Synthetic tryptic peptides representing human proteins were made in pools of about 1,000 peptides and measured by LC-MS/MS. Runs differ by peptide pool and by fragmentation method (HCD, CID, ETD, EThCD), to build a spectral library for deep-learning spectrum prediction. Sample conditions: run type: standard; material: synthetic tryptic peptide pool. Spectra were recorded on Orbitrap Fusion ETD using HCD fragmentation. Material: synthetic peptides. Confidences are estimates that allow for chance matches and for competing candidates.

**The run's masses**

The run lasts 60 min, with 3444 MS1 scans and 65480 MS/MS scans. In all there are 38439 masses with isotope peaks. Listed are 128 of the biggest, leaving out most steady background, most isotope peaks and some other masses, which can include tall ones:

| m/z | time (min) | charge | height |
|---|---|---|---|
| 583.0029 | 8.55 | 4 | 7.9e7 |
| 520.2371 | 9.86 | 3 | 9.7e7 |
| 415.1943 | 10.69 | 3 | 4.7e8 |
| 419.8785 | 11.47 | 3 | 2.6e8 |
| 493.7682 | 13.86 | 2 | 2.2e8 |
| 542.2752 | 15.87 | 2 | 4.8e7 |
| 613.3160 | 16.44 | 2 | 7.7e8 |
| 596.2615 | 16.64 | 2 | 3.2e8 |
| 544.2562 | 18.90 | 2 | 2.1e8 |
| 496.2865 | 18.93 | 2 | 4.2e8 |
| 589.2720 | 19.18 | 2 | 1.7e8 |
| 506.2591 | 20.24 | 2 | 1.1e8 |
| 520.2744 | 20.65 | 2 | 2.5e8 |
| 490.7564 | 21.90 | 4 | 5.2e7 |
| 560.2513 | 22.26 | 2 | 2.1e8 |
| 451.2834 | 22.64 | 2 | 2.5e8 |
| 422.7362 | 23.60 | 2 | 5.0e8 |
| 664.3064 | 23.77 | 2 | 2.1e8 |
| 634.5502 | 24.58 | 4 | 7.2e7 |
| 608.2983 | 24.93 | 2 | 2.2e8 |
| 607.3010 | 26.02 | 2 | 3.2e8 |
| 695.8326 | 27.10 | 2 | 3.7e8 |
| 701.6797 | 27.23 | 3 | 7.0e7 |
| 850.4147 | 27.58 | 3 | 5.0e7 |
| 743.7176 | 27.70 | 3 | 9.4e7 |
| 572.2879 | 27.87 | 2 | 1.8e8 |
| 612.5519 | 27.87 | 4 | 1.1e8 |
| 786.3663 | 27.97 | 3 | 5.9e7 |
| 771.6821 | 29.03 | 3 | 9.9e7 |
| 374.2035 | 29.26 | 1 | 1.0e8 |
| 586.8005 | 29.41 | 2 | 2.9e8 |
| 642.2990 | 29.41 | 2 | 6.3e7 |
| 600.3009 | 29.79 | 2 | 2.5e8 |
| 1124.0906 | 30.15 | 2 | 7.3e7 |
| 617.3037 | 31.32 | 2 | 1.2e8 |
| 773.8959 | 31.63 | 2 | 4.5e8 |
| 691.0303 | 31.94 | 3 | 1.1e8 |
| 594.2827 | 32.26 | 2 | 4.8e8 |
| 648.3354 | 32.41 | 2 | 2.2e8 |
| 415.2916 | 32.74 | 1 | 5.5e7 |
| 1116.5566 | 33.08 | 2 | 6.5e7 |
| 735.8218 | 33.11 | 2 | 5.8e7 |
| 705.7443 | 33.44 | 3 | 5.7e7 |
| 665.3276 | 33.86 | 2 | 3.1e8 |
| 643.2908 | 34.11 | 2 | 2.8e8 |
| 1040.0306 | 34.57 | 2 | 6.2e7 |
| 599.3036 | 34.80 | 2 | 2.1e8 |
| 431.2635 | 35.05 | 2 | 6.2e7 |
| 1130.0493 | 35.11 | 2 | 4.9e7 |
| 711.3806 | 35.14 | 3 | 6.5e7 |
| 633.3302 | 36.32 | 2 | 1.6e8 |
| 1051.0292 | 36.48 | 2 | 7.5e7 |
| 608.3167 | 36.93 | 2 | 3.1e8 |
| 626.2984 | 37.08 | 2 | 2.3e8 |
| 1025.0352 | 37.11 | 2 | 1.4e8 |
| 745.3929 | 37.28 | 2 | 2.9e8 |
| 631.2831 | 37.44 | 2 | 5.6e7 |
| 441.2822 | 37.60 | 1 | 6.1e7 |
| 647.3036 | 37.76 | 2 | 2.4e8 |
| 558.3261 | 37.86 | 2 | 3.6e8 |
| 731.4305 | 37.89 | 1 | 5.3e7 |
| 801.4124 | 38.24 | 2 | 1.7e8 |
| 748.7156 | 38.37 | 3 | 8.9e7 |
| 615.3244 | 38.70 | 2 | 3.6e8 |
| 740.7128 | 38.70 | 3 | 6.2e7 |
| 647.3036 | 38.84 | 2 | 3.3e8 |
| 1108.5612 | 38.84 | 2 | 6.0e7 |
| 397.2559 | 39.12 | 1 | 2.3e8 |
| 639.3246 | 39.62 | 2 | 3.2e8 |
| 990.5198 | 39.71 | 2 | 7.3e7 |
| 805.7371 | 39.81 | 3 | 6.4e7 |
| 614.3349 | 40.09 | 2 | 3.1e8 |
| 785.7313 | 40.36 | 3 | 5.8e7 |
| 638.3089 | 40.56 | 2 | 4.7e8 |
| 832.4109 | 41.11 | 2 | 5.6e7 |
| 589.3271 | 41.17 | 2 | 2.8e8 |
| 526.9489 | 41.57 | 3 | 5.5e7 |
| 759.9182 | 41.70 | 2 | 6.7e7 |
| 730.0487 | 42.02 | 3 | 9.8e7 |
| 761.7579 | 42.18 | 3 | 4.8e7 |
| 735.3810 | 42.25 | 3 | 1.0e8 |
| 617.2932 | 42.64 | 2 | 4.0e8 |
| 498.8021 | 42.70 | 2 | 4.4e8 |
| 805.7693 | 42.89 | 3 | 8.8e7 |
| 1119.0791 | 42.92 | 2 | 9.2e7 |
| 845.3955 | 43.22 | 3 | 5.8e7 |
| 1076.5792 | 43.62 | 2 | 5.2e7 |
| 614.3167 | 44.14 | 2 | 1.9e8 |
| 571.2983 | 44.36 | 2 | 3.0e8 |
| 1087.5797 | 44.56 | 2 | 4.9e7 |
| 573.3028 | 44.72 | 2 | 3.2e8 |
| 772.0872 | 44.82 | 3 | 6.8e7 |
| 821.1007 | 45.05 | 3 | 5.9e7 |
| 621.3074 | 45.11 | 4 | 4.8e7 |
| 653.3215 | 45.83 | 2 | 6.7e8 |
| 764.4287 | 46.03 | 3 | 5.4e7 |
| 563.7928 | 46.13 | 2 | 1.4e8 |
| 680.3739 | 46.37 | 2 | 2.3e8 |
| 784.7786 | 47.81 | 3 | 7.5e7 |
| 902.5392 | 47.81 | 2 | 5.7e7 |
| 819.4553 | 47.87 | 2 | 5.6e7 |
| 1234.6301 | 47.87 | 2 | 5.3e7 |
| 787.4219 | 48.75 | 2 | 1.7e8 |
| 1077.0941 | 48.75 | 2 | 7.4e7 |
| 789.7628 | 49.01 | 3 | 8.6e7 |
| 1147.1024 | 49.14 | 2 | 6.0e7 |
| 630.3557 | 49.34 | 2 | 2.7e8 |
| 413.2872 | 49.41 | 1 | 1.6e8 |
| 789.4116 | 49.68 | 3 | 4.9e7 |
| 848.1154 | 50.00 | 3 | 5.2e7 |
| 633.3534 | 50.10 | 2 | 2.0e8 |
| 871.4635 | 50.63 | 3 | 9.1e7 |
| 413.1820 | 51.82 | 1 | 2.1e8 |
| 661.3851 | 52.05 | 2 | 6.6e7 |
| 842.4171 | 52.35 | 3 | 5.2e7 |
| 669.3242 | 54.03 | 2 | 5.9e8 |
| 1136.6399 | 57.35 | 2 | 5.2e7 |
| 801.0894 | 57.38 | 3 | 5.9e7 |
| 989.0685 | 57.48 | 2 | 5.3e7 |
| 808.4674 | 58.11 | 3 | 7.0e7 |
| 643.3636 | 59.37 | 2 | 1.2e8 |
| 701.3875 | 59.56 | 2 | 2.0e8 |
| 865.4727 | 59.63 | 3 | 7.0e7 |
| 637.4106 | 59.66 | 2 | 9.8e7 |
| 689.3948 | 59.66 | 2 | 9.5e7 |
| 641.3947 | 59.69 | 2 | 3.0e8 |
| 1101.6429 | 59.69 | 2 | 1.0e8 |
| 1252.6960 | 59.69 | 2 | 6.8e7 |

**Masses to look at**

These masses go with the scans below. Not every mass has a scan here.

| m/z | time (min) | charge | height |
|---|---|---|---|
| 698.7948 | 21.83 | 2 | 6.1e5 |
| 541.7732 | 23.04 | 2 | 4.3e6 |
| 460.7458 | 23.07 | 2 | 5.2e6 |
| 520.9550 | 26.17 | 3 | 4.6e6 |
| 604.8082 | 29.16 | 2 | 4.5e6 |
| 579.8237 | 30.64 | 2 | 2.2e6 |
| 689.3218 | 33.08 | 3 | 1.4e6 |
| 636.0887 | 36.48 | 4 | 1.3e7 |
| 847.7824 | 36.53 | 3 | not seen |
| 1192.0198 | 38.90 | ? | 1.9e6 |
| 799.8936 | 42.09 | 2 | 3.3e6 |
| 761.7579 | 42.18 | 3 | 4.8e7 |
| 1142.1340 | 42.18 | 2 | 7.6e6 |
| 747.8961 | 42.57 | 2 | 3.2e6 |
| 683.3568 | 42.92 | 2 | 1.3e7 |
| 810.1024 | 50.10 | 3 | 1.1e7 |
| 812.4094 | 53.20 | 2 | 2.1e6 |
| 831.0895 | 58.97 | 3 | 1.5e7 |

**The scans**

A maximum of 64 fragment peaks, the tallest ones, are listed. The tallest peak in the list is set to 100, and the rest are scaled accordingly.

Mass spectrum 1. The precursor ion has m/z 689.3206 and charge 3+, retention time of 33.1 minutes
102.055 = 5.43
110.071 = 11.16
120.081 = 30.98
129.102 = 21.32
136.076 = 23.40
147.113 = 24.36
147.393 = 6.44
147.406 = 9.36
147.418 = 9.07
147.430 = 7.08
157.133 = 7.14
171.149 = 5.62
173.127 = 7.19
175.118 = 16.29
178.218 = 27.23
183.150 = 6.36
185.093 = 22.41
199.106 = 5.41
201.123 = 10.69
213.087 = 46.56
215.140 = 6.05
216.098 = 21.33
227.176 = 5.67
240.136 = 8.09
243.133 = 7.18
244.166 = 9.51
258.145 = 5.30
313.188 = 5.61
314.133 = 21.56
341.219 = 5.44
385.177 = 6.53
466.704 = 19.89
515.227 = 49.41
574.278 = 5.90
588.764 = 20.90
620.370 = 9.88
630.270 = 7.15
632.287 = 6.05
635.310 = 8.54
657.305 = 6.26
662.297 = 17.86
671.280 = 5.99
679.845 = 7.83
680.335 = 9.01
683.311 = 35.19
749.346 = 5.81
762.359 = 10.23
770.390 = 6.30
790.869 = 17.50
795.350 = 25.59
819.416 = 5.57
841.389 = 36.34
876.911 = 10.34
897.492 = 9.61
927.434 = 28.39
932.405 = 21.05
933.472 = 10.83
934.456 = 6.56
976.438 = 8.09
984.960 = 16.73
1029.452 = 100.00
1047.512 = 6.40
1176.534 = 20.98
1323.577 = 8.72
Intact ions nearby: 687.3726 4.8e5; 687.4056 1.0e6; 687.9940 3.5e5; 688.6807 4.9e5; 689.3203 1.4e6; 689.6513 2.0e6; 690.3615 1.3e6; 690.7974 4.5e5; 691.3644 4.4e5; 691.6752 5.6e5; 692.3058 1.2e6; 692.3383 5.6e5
Explained peaks: 175.118 y1+; 635.310 y6+; 795.350 y7+; 932.405 y8+; 466.704 y8++; 1029.452 y9+; 515.227 y9++; 1176.534 y10+; 588.764 y10++; 1323.577 y11+; 662.297 y11++; 762.359 y13++; 790.869 y14++; 841.389 y15++; 876.911 y16++; 927.434 y17++; 984.960 y18++; 213.087 b2+; 314.133 b3+; 385.177 b4+; 630.270 b7+; 976.438 y18-NH3++; 185.093 a2+; 683.311 p-H2O+++; 173.127 int. SI-CO; 201.123 int. SI; 240.136 int. GSI-H2O; 258.145 int. GSI; 110.071 H immonium; 120.081 F immonium
Plausible peptides:
#1 PDTATGSIFFPHC[Carbamidomethyl]NSASTR 99%

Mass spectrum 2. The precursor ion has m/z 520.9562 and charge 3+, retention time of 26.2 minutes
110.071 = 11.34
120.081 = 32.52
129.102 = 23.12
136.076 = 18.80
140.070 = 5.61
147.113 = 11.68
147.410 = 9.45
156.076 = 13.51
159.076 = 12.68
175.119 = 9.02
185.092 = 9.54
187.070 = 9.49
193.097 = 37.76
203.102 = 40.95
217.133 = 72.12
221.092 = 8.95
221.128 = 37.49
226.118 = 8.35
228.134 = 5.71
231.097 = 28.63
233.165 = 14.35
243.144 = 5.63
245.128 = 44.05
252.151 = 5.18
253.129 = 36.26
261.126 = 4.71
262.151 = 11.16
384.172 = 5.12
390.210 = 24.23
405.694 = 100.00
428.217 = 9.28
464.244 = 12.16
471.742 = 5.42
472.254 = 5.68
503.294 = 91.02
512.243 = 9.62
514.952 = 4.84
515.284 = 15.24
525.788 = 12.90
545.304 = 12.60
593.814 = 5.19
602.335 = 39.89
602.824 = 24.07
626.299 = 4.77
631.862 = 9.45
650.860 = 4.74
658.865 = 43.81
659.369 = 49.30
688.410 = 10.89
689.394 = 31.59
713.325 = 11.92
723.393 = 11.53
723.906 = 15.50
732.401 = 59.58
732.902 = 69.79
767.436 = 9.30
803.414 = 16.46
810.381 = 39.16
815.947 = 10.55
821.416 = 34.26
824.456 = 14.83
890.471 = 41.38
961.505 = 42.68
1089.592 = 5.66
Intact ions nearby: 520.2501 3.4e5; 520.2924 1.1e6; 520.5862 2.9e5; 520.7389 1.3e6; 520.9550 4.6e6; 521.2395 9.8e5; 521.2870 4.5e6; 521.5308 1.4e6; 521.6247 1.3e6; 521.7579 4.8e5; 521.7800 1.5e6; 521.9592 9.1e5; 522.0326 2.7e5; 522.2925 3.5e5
Explained peaks: 175.119 y1+; 262.151 y2+; 390.210 y3+; 503.294 y4+; 252.151 y4++; 689.394 y6+; 890.471 y8+; 961.505 y9+; 1089.592 y10+; 545.304 y10++; 658.865 y12++; 732.401 y13++; 245.128 b2+; 472.254 b4+; 243.144 y4-H2O++; 593.814 y11-NH3++; 723.393 y13-H2O++; 428.217 b8-NH3++; 471.742 b9-NH3++; 217.133 a2+; 514.952 p-H2O+++; 515.284 p-NH3+++; 159.076 int. AS; 228.134 int. IN; 120.081 F immonium; 659.369 y12++ 13C; 723.906 y13-H2O++ 13C; 732.902 y13++ 13C
Plausible peptides:
#1 PFINKASNSVLQSR 99%

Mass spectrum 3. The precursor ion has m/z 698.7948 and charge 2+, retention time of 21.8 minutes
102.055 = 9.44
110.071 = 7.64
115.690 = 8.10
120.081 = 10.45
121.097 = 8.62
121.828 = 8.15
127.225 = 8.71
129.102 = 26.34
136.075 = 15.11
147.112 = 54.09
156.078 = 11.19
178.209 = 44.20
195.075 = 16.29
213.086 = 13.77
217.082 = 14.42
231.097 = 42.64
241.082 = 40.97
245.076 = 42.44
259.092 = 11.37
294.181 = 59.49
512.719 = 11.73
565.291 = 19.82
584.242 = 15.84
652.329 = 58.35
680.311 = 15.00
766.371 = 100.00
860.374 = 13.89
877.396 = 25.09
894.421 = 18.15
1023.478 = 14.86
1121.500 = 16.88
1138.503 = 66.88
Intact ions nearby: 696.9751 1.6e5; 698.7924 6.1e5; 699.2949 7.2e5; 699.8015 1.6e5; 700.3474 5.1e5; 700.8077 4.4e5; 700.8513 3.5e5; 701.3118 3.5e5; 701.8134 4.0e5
Explained peaks: 147.112 y1+; 294.181 y2+; 565.291 y5+; 652.329 y6+; 766.371 y7+; 894.421 y8+; 1023.478 y9+; 1138.503 y10+; 259.092 b2+; 129.102 y1-H2O+; 877.396 y8-NH3+; 241.082 b2-H2O+; 102.055 a1+; 231.097 a2+; 217.082 int. ED-CO; 245.076 int. ED; 120.081 F immonium
Plausible peptides:
#1 EEDEQNSGDVFK 99%

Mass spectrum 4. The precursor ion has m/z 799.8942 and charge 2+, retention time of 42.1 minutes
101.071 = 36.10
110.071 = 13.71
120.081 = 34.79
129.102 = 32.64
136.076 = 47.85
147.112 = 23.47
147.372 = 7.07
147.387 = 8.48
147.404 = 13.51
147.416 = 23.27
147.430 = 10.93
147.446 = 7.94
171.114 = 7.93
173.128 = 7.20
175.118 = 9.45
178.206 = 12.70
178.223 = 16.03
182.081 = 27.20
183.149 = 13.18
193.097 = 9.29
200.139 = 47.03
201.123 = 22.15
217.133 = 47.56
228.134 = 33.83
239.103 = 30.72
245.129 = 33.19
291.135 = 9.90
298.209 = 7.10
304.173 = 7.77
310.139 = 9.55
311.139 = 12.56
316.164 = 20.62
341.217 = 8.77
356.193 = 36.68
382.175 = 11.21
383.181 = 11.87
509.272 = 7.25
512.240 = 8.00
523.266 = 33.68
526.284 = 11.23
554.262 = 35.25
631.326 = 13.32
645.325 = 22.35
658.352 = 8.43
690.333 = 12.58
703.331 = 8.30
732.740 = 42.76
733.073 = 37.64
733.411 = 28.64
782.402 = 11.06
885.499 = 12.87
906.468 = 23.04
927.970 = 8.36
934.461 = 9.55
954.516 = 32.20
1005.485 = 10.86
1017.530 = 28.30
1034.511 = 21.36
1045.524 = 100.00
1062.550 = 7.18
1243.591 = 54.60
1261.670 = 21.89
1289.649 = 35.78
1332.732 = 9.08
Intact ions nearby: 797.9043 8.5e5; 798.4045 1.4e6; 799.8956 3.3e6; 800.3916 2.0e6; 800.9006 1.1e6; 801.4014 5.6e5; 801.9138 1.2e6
Explained peaks: 182.081 y1+; 239.103 y2+; 310.139 y3+; 554.262 y5+; 1243.591 y10+; 228.134 b2+; 356.193 b3+; 885.499 b7+; 1045.524 b8+; 523.266 b8++; 1289.649 b10+; 645.325 b10++; 200.139 a2+; 1017.530 a8+; 217.133 int. PF-CO; 245.129 int. PF; 316.164 int. PFA; 690.333 int. PRIYC[Carbamidomethyl]; 101.071 Q immonium; 120.081 F immonium; 136.076 Y immonium
Plausible peptides:
#1 NLQPRIYC[Carbamidomethyl]PFAGY 99%

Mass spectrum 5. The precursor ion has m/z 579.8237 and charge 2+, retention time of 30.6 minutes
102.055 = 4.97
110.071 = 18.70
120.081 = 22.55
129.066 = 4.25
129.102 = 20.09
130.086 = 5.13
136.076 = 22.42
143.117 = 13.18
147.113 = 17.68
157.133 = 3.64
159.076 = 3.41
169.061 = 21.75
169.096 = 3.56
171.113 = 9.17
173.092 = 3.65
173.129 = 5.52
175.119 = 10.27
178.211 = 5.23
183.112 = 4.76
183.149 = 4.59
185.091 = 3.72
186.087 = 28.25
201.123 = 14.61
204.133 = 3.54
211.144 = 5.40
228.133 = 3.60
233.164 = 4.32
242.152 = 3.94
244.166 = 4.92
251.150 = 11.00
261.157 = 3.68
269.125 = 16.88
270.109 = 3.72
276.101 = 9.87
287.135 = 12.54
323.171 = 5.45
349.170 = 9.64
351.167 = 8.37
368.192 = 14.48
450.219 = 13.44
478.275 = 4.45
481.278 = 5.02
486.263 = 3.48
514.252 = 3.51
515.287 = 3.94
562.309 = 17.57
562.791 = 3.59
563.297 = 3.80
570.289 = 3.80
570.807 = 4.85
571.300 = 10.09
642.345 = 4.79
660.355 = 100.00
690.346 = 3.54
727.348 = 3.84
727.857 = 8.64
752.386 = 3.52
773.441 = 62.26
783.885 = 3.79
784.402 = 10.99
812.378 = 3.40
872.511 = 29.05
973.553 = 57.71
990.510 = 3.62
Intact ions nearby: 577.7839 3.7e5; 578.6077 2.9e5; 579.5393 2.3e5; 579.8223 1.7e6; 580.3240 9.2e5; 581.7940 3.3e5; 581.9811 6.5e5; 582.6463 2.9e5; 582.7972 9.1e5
Explained peaks: 147.113 y1+; 349.170 y3+; 450.219 y4+; 563.297 y5+; 660.355 y6+; 773.441 y7+; 872.511 y8+; 973.553 y9+; 186.087 b2+; 287.135 b3+; 129.102 y1-H2O+; 130.086 y1-NH3+; 642.345 y6-H2O+; 478.275 y9-H2O++; 169.061 b2-NH3+; 269.125 b3-H2O+; 270.109 b3-NH3+; 368.192 b4-H2O+; 481.278 b5-H2O+; 570.807 p-H2O++; 571.300 p-NH3++; 173.129 int. TV-CO; 183.112 int. TV-H2O; 183.149 int. LP-CO; 201.123 int. TV; 211.144 int. LP; 514.252 int. PLTSD
Plausible peptides:
#1 GQTVLPLTSDK 99%

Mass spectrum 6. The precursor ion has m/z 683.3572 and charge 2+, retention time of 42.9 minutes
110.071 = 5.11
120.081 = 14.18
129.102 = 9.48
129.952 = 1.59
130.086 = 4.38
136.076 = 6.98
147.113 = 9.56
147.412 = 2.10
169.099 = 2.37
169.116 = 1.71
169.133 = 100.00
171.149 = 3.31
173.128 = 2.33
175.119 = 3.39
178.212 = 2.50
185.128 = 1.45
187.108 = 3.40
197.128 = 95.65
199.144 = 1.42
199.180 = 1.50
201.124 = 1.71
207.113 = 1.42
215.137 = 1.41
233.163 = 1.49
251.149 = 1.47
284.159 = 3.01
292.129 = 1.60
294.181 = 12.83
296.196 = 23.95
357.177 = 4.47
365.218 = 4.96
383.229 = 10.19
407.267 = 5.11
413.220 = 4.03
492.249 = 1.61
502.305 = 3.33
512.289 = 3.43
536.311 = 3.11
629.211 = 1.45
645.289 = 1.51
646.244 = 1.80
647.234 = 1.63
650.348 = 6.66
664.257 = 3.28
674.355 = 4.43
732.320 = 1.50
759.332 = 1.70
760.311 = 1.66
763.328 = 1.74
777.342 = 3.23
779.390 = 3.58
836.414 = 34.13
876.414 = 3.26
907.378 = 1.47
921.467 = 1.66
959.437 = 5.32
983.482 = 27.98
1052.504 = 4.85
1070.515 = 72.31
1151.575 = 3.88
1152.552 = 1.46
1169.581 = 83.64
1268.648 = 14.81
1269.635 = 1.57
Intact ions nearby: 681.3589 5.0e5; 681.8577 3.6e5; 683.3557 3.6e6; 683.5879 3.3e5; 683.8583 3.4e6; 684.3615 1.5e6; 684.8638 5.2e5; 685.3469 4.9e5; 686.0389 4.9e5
Explained peaks: 147.113 y1+; 294.181 y2+; 407.267 y3+; 536.311 y4+; 650.348 y5+; 779.390 y6+; 836.414 y7+; 983.482 y8+; 492.249 y8++; 1070.515 y9+; 1169.581 y10+; 1268.648 y11+; 197.128 b2+; 296.196 b3+; 383.229 b4+; 959.437 b9+; 129.102 y1-H2O+; 130.086 y1-NH3+; 1052.504 y9-H2O+; 1151.575 y10-H2O+; 1152.552 y10-NH3+; 365.218 b4-H2O+; 512.289 b5-H2O+; 169.133 a2+; 674.355 p-H2O++; 169.099 int. VS-H2O; 171.149 int. VV-CO; 187.108 int. VS; 199.144 int. VV; 292.129 int. SFG; 357.177 int. NEL; 120.081 F immonium; 1269.635 y11+ 13C
Plausible peptides:
#1 PVVSFGENELFK 99%

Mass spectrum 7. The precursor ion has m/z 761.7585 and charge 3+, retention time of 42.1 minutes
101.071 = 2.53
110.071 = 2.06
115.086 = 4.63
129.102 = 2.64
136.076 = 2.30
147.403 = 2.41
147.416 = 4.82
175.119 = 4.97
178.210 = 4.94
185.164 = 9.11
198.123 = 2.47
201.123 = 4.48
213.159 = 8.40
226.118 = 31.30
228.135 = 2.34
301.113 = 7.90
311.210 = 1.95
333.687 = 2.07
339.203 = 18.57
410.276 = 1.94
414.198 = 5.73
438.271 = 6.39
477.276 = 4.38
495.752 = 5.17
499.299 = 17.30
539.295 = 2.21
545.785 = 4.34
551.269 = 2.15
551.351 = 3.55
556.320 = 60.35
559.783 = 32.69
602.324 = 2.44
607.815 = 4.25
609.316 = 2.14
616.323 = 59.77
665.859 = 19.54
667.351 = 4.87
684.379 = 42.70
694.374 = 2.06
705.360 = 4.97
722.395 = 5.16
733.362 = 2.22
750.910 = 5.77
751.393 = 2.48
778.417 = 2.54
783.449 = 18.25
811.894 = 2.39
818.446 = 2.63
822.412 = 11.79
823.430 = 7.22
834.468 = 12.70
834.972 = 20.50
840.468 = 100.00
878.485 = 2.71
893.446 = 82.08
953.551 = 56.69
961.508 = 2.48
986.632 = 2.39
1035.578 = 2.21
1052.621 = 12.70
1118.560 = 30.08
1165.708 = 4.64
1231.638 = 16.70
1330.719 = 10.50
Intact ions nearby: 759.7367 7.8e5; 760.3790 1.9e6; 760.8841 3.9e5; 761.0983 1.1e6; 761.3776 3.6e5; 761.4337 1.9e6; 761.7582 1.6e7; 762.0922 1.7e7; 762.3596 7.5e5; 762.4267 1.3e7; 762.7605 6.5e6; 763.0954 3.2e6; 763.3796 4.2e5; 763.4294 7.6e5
Explained peaks: 175.119 y1+; 499.299 y4+; 556.320 y5+; 684.379 y6+; 783.449 y7+; 840.468 y8+; 953.551 y9+; 477.276 y9++; 1052.621 y10+; 1165.708 y11+; 301.113 b3+; 414.198 b4+; 822.412 b8+; 893.446 b9+; 495.752 b10++; 1118.560 b11+; 559.783 b11++; 1231.638 b12+; 616.323 b12++; 1330.719 b13+; 665.859 b13++; 722.395 b14++; 750.910 b15++; 539.295 y5-NH3+; 667.351 y6-NH3+; 733.362 b7-H2O+; 551.269 b11-NH3++; 607.815 b12-NH3++; 185.164 int. LV-CO; 198.123 int. PQ-CO; 201.123 int. IS; 213.159 int. LV; 226.118 int. PQ; 228.135 int. VQ; 339.203 int. PQL; 438.271 int. PQLV; 551.351 int. PQLVL; 101.071 Q immonium; 110.071 H immonium; 823.430 b8+ 13C
Plausible peptides:
#1 DGQIISHAAPQLVLGVQGPNLR 99%

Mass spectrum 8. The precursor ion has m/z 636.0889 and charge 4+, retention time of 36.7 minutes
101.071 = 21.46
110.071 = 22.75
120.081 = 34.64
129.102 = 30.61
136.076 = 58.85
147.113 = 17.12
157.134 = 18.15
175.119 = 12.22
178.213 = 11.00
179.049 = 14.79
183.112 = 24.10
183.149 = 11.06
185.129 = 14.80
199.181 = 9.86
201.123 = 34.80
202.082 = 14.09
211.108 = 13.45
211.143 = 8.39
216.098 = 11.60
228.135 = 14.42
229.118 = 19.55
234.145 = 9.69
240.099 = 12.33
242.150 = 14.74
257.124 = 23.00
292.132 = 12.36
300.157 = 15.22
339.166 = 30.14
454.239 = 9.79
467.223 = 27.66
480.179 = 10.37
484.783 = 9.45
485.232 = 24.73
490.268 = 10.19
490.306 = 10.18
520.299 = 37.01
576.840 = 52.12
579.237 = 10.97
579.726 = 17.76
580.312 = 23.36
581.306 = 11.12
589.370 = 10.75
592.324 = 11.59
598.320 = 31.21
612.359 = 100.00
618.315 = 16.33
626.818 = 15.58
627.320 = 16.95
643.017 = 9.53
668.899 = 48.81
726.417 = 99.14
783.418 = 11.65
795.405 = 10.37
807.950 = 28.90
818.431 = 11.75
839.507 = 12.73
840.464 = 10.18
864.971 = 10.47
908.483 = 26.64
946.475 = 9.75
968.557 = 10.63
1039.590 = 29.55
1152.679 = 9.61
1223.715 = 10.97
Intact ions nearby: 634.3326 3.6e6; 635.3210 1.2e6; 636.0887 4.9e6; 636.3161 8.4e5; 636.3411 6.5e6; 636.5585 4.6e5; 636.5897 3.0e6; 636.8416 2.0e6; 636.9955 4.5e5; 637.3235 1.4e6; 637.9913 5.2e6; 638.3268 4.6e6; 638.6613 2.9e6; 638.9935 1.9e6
Explained peaks: 147.113 y1+; 234.145 y2+; 490.306 y4+; 589.370 y5+; 726.417 y6+; 839.507 y7+; 968.557 y8+; 484.783 y8++; 1039.590 y9+; 520.299 y9++; 1152.679 y10+; 576.840 y10++; 1223.715 y11+; 612.359 y11++; 668.899 y12++; 807.950 y14++; 864.971 y15++; 908.483 y16++; 229.118 b2+; 485.232 b4+; 598.320 b5+; 129.102 y1-H2O+; 211.108 b2-H2O+; 339.166 b3-H2O+; 467.223 b4-H2O+; 580.312 b5-H2O+; 795.405 b7-H2O+; 201.123 a2+; 157.134 int. IA-CO; 185.129 int. IA; 202.082 int. SN; 216.098 int. QS; 228.135 int. VQ; 242.150 int. QI; 257.124 int. QQ; 300.157 int. DIA; 480.179 int. SNYD; 101.071 Q immonium; 110.071 H immonium; 136.076 Y immonium; 581.306 b5-H2O+ 13C
Plausible peptides:
#1 EVQQIQSNYDIAIAELHVQKSK 99%

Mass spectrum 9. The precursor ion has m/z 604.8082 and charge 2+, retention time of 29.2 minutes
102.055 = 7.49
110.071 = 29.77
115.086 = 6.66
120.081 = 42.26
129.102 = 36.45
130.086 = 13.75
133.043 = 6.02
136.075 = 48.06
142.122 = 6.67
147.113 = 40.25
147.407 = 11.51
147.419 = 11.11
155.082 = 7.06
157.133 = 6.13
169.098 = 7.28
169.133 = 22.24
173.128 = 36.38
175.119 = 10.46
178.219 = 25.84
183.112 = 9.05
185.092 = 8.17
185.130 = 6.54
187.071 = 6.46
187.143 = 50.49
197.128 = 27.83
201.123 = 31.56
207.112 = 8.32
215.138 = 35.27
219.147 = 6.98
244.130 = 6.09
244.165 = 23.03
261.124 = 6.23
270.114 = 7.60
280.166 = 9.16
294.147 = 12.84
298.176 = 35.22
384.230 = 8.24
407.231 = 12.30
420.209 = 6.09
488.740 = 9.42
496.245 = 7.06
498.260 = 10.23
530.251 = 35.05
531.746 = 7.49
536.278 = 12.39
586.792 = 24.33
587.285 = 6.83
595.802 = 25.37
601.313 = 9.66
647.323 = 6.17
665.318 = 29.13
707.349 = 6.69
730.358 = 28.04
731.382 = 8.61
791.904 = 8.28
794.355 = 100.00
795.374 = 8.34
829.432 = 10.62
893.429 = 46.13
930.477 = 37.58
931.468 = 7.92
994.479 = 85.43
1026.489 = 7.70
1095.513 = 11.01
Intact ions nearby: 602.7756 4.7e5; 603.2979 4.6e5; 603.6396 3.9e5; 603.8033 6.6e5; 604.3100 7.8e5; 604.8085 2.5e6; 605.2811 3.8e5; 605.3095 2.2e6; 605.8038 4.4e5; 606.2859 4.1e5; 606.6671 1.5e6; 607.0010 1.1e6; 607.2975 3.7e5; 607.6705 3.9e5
Explained peaks: 147.113 y1+; 294.147 y2+; 407.231 y3+; 536.278 y4+; 665.318 y5+; 794.355 y6+; 893.429 y7+; 994.479 y8+; 1095.513 y9+; 215.138 b2+; 129.102 y1-H2O+; 130.086 y1-NH3+; 601.313 y5-CH4SO+; 730.358 y6-CH4SO+; 829.432 y7-CH4SO+; 930.477 y8-CH4SO+; 488.740 y8-H2O++; 197.128 b2-H2O+; 298.176 b3-H2O+; 187.143 a2+; 595.802 p-H2O++; 173.128 int. TV-CO; 183.112 int. TV-H2O; 201.123 int. TV; 261.124 int. LM[Oxidation]; 102.055 E immonium; 931.468 y8-CH4SO+ 13C
Plausible peptides:
#1 LTTVEEELM[Oxidation]K 99%

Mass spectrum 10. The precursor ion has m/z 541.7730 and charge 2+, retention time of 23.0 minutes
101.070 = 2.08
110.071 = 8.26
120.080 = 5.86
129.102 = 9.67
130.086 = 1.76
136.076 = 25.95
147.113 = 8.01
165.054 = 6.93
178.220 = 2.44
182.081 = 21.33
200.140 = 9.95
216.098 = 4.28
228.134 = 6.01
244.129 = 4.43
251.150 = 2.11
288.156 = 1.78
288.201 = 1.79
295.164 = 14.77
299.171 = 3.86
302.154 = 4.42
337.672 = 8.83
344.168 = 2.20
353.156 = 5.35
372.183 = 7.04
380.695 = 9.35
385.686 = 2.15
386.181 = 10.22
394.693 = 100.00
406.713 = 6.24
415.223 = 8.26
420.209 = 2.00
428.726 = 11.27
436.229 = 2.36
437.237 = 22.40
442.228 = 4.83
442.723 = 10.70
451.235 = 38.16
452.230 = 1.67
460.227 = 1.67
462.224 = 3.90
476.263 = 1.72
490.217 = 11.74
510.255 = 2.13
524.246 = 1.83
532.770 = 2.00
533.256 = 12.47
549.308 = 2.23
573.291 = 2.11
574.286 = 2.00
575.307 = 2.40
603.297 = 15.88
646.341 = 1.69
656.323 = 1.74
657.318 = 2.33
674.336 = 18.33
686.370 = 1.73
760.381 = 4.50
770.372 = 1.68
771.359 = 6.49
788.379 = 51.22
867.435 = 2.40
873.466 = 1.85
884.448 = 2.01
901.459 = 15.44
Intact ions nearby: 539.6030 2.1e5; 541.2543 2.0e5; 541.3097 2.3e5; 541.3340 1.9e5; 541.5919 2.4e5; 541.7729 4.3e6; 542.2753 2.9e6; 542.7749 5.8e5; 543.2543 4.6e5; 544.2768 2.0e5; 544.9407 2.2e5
Explained peaks: 182.081 y1+; 295.164 y2+; 216.098 b2+; 353.156 b3+; 490.217 b4+; 603.297 b5+; 302.154 b5++; 674.336 b6+; 337.672 b6++; 788.379 b7+; 394.693 b7++; 901.459 b8+; 451.235 b8++; 656.323 b6-H2O+; 770.372 b7-H2O+; 771.359 b7-NH3+; 385.686 b7-H2O++; 386.181 b7-NH3++; 442.228 b8-H2O++; 442.723 b8-NH3++; 462.224 a4+; 575.307 a5+; 646.341 a6+; 760.381 a7+; 873.466 a8+; 532.770 p-H2O++; 533.256 p-NH3++; 200.140 int. NL-CO; 228.134 int. NL; 251.150 int. HL; 299.171 int. LAN; 436.229 int. HLAN; 110.071 H immonium; 136.076 Y immonium
Plausible peptides:
#1 TNHHLANLY 99%

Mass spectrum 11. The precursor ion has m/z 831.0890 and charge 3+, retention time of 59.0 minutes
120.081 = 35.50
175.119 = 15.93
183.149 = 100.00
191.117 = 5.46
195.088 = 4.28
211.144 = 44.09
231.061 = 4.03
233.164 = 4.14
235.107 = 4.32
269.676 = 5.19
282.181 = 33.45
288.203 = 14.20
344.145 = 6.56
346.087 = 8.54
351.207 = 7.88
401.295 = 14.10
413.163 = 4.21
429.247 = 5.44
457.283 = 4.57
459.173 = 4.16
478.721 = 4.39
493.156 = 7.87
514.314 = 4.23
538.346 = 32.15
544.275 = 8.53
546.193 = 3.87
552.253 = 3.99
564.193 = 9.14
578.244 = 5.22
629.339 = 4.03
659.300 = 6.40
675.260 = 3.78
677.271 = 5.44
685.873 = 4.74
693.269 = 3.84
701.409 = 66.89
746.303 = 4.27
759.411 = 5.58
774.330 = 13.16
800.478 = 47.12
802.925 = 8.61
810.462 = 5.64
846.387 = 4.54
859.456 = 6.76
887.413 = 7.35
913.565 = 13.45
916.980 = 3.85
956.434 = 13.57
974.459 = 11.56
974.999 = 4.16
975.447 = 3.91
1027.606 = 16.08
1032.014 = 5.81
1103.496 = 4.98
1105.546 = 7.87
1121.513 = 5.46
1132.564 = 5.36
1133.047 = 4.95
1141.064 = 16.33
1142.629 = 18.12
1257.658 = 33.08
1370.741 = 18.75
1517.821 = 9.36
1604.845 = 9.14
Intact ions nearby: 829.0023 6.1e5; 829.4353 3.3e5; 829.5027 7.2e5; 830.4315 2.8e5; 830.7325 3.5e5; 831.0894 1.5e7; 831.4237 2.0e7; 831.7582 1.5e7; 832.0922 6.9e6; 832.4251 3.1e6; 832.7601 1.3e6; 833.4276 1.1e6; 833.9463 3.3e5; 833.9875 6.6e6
Explained peaks: 175.119 y1+; 288.203 y2+; 538.346 y4+; 269.676 y4++; 701.409 y5+; 351.207 y5++; 800.478 y6+; 913.565 y7+; 457.283 y7++; 1027.606 y8+; 1142.629 y9+; 1257.658 y10+; 629.339 y10++; 1370.741 y11+; 685.873 y11++; 1517.821 y12+; 759.411 y12++; 1604.845 y13+; 802.925 y13++; 916.980 y15++; 1032.014 y17++; 1105.546 y18++; 1141.064 y19++; 211.144 b2+; 282.181 b3+; 429.247 b4+; 544.275 b5+; 659.300 b6+; 774.330 b7+; 887.413 b8+; 1121.513 b10+; 956.434 b9-H2O+; 1103.496 b10-H2O+; 183.149 a2+; 231.061 int. DD; 235.107 int. SF; 344.145 int. DDL; 346.087 int. DDD; 459.173 int. DDDL; 493.156 int. FDDD; 120.081 F immonium
Plausible peptides:
#1 PIAFDDDLSFLDDNLVYHILR 99%

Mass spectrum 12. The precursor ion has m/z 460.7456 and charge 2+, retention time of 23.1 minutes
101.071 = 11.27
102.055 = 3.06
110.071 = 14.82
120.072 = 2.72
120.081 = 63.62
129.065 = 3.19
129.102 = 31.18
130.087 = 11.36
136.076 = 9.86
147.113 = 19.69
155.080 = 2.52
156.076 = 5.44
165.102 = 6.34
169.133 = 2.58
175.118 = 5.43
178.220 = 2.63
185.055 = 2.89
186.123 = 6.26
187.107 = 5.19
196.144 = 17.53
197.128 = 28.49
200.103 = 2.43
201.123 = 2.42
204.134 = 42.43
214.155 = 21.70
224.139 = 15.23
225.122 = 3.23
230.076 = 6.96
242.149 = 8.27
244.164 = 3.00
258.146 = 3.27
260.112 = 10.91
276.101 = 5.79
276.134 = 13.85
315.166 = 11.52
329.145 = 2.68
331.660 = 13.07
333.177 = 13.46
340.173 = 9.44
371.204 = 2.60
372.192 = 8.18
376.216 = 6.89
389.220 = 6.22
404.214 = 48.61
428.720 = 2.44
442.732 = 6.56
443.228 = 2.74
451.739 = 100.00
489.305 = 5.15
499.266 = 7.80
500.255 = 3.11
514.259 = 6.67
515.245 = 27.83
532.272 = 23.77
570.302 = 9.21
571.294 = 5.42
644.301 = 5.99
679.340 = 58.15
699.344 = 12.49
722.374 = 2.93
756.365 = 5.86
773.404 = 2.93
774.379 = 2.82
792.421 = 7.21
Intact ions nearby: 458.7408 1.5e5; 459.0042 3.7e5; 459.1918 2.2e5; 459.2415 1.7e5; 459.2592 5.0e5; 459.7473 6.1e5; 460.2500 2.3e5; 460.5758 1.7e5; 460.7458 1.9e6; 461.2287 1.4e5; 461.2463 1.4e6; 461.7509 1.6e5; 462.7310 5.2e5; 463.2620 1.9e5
Explained peaks: 147.113 y1+; 204.134 y2+; 333.177 y3+; 404.214 y4+; 532.272 y5+; 679.340 y6+; 340.173 y6++; 792.421 y7+; 242.149 b2+; 389.220 b3+; 774.379 b7+; 129.102 y1-H2O+; 130.087 y1-NH3+; 186.123 y2-H2O+; 187.107 y2-NH3+; 315.166 y3-H2O+; 514.259 y5-H2O+; 515.245 y5-NH3+; 331.660 y6-NH3++; 224.139 b2-H2O+; 225.122 b2-NH3+; 371.204 b3-H2O+; 372.192 b3-NH3+; 499.266 b4-H2O+; 500.255 b4-NH3+; 570.302 b5-H2O+; 699.344 b6-H2O+; 756.365 b7-H2O+; 101.071 a1+; 214.155 a2+; 451.739 p-H2O++; 200.103 int. QA; 276.134 int. FQ; 329.145 int. QAE; 102.055 E immonium; 120.081 F immonium
Plausible peptides:
#1 QLFQAEGK 99%

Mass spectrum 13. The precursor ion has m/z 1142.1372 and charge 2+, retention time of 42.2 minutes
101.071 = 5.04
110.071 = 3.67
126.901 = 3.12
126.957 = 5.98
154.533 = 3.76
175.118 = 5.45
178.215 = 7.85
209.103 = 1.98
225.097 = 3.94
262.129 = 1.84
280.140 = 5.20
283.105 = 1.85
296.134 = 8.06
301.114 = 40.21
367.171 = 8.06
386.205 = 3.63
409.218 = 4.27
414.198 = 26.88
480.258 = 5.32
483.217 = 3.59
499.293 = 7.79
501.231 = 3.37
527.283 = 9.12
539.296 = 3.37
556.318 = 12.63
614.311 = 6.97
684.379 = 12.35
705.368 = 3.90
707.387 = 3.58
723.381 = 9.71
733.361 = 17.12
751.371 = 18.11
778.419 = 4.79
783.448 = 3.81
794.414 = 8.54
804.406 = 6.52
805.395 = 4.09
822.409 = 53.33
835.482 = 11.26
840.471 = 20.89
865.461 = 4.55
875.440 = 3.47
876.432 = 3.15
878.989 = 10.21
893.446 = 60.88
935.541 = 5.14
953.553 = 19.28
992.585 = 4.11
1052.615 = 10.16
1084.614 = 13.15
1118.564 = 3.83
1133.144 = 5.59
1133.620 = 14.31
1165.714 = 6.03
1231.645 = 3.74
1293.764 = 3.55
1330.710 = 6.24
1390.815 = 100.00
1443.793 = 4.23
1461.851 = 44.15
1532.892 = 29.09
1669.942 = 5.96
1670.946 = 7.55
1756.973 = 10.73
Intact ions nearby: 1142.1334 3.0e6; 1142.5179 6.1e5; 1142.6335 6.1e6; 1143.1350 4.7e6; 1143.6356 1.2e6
Same neutral mass as scan 7, at another charge and at about the same time. Recurring here: that scan's y4+, y5+, y6+, y7+, y8+, y9+, y10+ and y11+.
Explained peaks: 175.118 y1+; 499.293 y4+; 556.318 y5+; 684.379 y6+; 783.448 y7+; 840.471 y8+; 953.553 y9+; 1052.615 y10+; 1165.714 y11+; 1293.764 y12+; 1390.815 y13+; 1461.851 y14+; 1532.892 y15+; 1669.942 y16+; 835.482 y16++; 1756.973 y17+; 878.989 y17++; 935.541 y18++; 1084.614 y21++; 301.114 b3+; 414.198 b4+; 527.283 b5+; 614.311 b6+; 751.371 b7+; 822.409 b8+; 893.446 b9+; 1118.564 b11+; 1231.645 b12+; 1330.710 b13+; 1443.793 b14+; 539.296 y5-NH3+; 283.105 b3-H2O+; 733.361 b7-H2O+; 804.406 b8-H2O+; 805.395 b8-NH3+; 875.440 b9-H2O+; 876.432 b9-NH3+; 386.205 a4+; 723.381 a7+; 794.414 a8+; 865.461 a9+; 1133.144 p-H2O++; 1133.620 p-NH3++; 209.103 int. HA; 225.097 int. SH; 280.140 int. HAA; 296.134 int. SHA; 367.171 int. SHAA; 409.218 int. ISHA; 101.071 Q immonium; 110.071 H immonium; 1670.946 y16+ 13C
Plausible peptides:
#1 DGQIISHAAPQLVLGVQGPNLR 99%

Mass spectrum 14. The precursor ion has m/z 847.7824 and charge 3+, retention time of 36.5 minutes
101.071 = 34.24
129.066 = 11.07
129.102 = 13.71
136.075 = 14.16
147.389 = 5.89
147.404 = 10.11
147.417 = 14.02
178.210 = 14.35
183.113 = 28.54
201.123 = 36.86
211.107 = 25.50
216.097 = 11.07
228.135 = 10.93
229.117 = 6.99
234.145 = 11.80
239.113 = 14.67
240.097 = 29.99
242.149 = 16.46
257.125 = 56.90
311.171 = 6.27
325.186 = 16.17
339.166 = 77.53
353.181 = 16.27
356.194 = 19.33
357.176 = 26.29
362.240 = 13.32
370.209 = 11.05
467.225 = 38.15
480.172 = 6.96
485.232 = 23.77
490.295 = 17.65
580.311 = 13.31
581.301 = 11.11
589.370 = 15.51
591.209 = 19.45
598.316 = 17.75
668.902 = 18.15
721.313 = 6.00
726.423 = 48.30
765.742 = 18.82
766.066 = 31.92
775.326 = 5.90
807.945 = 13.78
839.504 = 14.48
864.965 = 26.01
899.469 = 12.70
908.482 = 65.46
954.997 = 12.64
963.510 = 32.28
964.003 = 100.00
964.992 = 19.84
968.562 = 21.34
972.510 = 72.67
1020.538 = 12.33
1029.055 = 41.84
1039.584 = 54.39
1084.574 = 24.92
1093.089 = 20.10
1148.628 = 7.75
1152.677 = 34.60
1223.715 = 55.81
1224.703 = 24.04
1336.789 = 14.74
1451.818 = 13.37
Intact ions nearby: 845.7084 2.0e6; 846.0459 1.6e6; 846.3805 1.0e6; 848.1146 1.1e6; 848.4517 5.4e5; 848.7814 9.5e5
The same neutral mass as scan 8, in a different charge state and at about the same time. Recurring here: that scan's y8+, y9+, y10+, y11+, y12++, y14++, y15++ and y16++.
Explained peaks: 234.145 y2+; 362.240 y3+; 490.295 y4+; 589.370 y5+; 726.423 y6+; 839.504 y7+; 968.562 y8+; 1039.584 y9+; 1152.677 y10+; 1223.715 y11+; 1336.789 y12+; 668.902 y12++; 1451.818 y13+; 807.945 y14++; 864.965 y15++; 908.482 y16++; 972.510 y17++; 1029.055 y18++; 1093.089 y19++; 229.117 b2+; 357.176 b3+; 485.232 b4+; 598.316 b5+; 129.102 y1-H2O+; 899.469 y16-H2O++; 963.510 y17-H2O++; 964.003 y17-NH3++; 1020.538 y18-NH3++; 1084.574 y19-NH3++; 211.107 b2-H2O+; 339.166 b3-H2O+; 467.225 b4-H2O+; 580.311 b5-H2O+; 581.301 b5-NH3+; 201.123 a2+; 216.097 int. QS; 228.135 int. VQ; 242.149 int. QI; 257.125 int. QQ; 356.194 int. VQQ; 370.209 int. QQI; 480.172 int. SNYD; 101.071 Q immonium; 136.075 Y immonium; 1224.703 y11+ 13C
Plausible peptides:
#1 EVQQIQSNYDIAIAELHVQKSK 99%

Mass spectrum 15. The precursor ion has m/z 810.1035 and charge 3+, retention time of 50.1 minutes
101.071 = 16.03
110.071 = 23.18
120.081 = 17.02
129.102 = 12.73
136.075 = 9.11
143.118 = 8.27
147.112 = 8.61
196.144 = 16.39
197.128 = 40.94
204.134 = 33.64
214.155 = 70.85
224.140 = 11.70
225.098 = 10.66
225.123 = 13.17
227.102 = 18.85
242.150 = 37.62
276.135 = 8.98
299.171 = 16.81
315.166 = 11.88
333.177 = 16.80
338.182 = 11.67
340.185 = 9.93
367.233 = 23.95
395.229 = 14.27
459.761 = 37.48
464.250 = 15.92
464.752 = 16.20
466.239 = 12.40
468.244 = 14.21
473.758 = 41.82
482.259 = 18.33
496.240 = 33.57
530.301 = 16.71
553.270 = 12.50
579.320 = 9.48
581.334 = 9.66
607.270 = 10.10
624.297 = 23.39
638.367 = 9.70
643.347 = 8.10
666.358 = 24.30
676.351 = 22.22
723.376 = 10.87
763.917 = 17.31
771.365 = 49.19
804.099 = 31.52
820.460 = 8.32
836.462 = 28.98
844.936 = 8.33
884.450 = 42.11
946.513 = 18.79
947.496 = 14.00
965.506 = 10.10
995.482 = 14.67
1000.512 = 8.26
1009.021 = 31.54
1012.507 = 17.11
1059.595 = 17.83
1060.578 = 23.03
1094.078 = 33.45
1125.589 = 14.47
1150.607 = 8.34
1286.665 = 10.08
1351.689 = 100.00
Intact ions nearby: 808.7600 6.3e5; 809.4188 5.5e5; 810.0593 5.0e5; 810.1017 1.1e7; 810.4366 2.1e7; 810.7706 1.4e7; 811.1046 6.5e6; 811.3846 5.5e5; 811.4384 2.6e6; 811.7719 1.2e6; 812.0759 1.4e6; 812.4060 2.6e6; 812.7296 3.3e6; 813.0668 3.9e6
Explained peaks: 147.112 y1+; 204.134 y2+; 333.177 y3+; 496.240 y4+; 624.297 y5+; 771.365 y6+; 884.450 y7+; 1012.507 y8+; 1125.589 y9+; 1351.689 y11+; 676.351 y11++; 844.936 y14++; 965.506 y16++; 1009.021 y17++; 1094.078 y19++; 1150.607 y20++; 242.150 b2+; 299.171 b3+; 129.102 y1-H2O+; 315.166 y3-H2O+; 607.270 y5-NH3+; 995.482 y8-NH3+; 1000.512 y17-NH3++; 224.140 b2-H2O+; 225.123 b2-NH3+; 395.229 b4-NH3+; 482.259 b5-NH3+; 946.513 b9-H2O+; 947.496 b9-NH3+; 473.758 b9-H2O++; 1059.595 b10-H2O+; 1060.578 b10-NH3+; 530.301 b10-H2O++; 579.320 b11-NH3++; 1286.665 b12-NH3+; 643.347 b12-H2O++; 763.917 b14-H2O++; 820.460 b15-H2O++; 101.071 a1+; 214.155 a2+; 804.099 p-H2O+++; 225.098 int. SH; 227.102 int. PE; 276.135 int. FQ; 338.182 int. SHL; 340.185 int. LPE; 466.239 int. LQSH; 468.244 int. PELQ; 581.334 int. PELQL; 110.071 H immonium; 120.081 F immonium; 136.075 Y immonium
Plausible peptides:
#1 QLGLSLQSHLPELQLFQYEGK 99%

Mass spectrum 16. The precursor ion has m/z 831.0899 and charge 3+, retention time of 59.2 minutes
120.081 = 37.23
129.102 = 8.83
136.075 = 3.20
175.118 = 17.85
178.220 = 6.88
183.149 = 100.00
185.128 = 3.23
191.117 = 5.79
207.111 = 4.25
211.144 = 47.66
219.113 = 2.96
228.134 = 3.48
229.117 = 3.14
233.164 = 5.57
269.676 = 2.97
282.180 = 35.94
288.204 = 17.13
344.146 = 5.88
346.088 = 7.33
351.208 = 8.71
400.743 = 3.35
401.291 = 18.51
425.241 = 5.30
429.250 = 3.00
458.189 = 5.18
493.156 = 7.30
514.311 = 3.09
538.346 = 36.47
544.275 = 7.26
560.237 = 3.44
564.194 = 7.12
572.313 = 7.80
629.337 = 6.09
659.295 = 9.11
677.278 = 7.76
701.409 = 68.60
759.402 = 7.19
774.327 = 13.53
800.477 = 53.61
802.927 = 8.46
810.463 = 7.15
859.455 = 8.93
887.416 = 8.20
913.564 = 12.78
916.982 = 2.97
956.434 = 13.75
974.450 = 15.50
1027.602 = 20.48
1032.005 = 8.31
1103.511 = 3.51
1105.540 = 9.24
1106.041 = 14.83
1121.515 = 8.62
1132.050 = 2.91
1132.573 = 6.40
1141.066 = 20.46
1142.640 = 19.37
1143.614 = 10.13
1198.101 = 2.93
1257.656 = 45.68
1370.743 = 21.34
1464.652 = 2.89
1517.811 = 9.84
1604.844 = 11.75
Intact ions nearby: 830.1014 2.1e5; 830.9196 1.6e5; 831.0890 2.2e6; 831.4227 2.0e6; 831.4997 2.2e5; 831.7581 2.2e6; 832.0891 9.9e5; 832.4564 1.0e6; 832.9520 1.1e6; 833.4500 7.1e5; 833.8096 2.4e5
Same precursor as scan 11 and at about the same time. Recurring here: that scan's y12+, y12++, y13+, y13++, y15++, y17++, y18++ and y19++.
Explained peaks: 175.118 y1+; 288.204 y2+; 401.291 y3+; 538.346 y4+; 269.676 y4++; 701.409 y5+; 351.208 y5++; 800.477 y6+; 400.743 y6++; 913.564 y7+; 1027.602 y8+; 514.311 y8++; 1142.640 y9+; 1257.656 y10+; 629.337 y10++; 1370.743 y11+; 1517.811 y12+; 759.402 y12++; 1604.844 y13+; 802.927 y13++; 859.455 y14++; 916.982 y15++; 1032.005 y17++; 1105.540 y18++; 1141.066 y19++; 211.144 b2+; 282.180 b3+; 429.250 b4+; 544.275 b5+; 659.295 b6+; 774.327 b7+; 887.416 b8+; 974.450 b9+; 1121.515 b10+; 1464.652 b13+; 1132.050 y19-H2O++; 956.434 b9-H2O+; 1103.511 b10-H2O+; 183.149 a2+; 185.128 int. IA; 191.117 int. AF-CO; 219.113 int. AF; 228.134 int. NL; 229.117 int. DL; 344.146 int. DDL; 346.088 int. DDD; 458.189 int. LDDN; 493.156 int. FDDD; 120.081 F immonium; 136.075 Y immonium; 1106.041 y18++ 13C
Plausible peptides:
#1 PIAFDDDLSFLDDNLVYHILR 99%

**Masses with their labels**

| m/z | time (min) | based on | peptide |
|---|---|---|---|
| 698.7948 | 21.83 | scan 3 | EEDEQNSGDVFK |
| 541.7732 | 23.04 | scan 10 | TNHHLANLY |
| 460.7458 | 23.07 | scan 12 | QLFQAEGK |
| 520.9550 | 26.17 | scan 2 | PFINKASNSVLQSR |
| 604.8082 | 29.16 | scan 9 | LTTVEEELM[Oxidation]K |
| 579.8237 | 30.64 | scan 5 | GQTVLPLTSDK |
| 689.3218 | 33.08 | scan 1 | PDTATGSIFFPHC[Carbamidomethyl]NSASTR |
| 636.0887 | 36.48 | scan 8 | EVQQIQSNYDIAIAELHVQKSK |
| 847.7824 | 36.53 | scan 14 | EVQQIQSNYDIAIAELHVQKSK |
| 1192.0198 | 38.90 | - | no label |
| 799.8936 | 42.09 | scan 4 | NLQPRIYC[Carbamidomethyl]PFAGY |
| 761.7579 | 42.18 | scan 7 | DGQIISHAAPQLVLGVQGPNLR |
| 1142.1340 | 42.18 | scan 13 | DGQIISHAAPQLVLGVQGPNLR |
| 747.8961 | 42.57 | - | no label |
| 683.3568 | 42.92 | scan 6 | PVVSFGENELFK |
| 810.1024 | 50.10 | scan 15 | QLGLSLQSHLPELQLFQYEGK |
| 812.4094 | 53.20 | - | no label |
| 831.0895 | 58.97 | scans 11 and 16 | PIAFDDDLSFLDDNLVYHILR |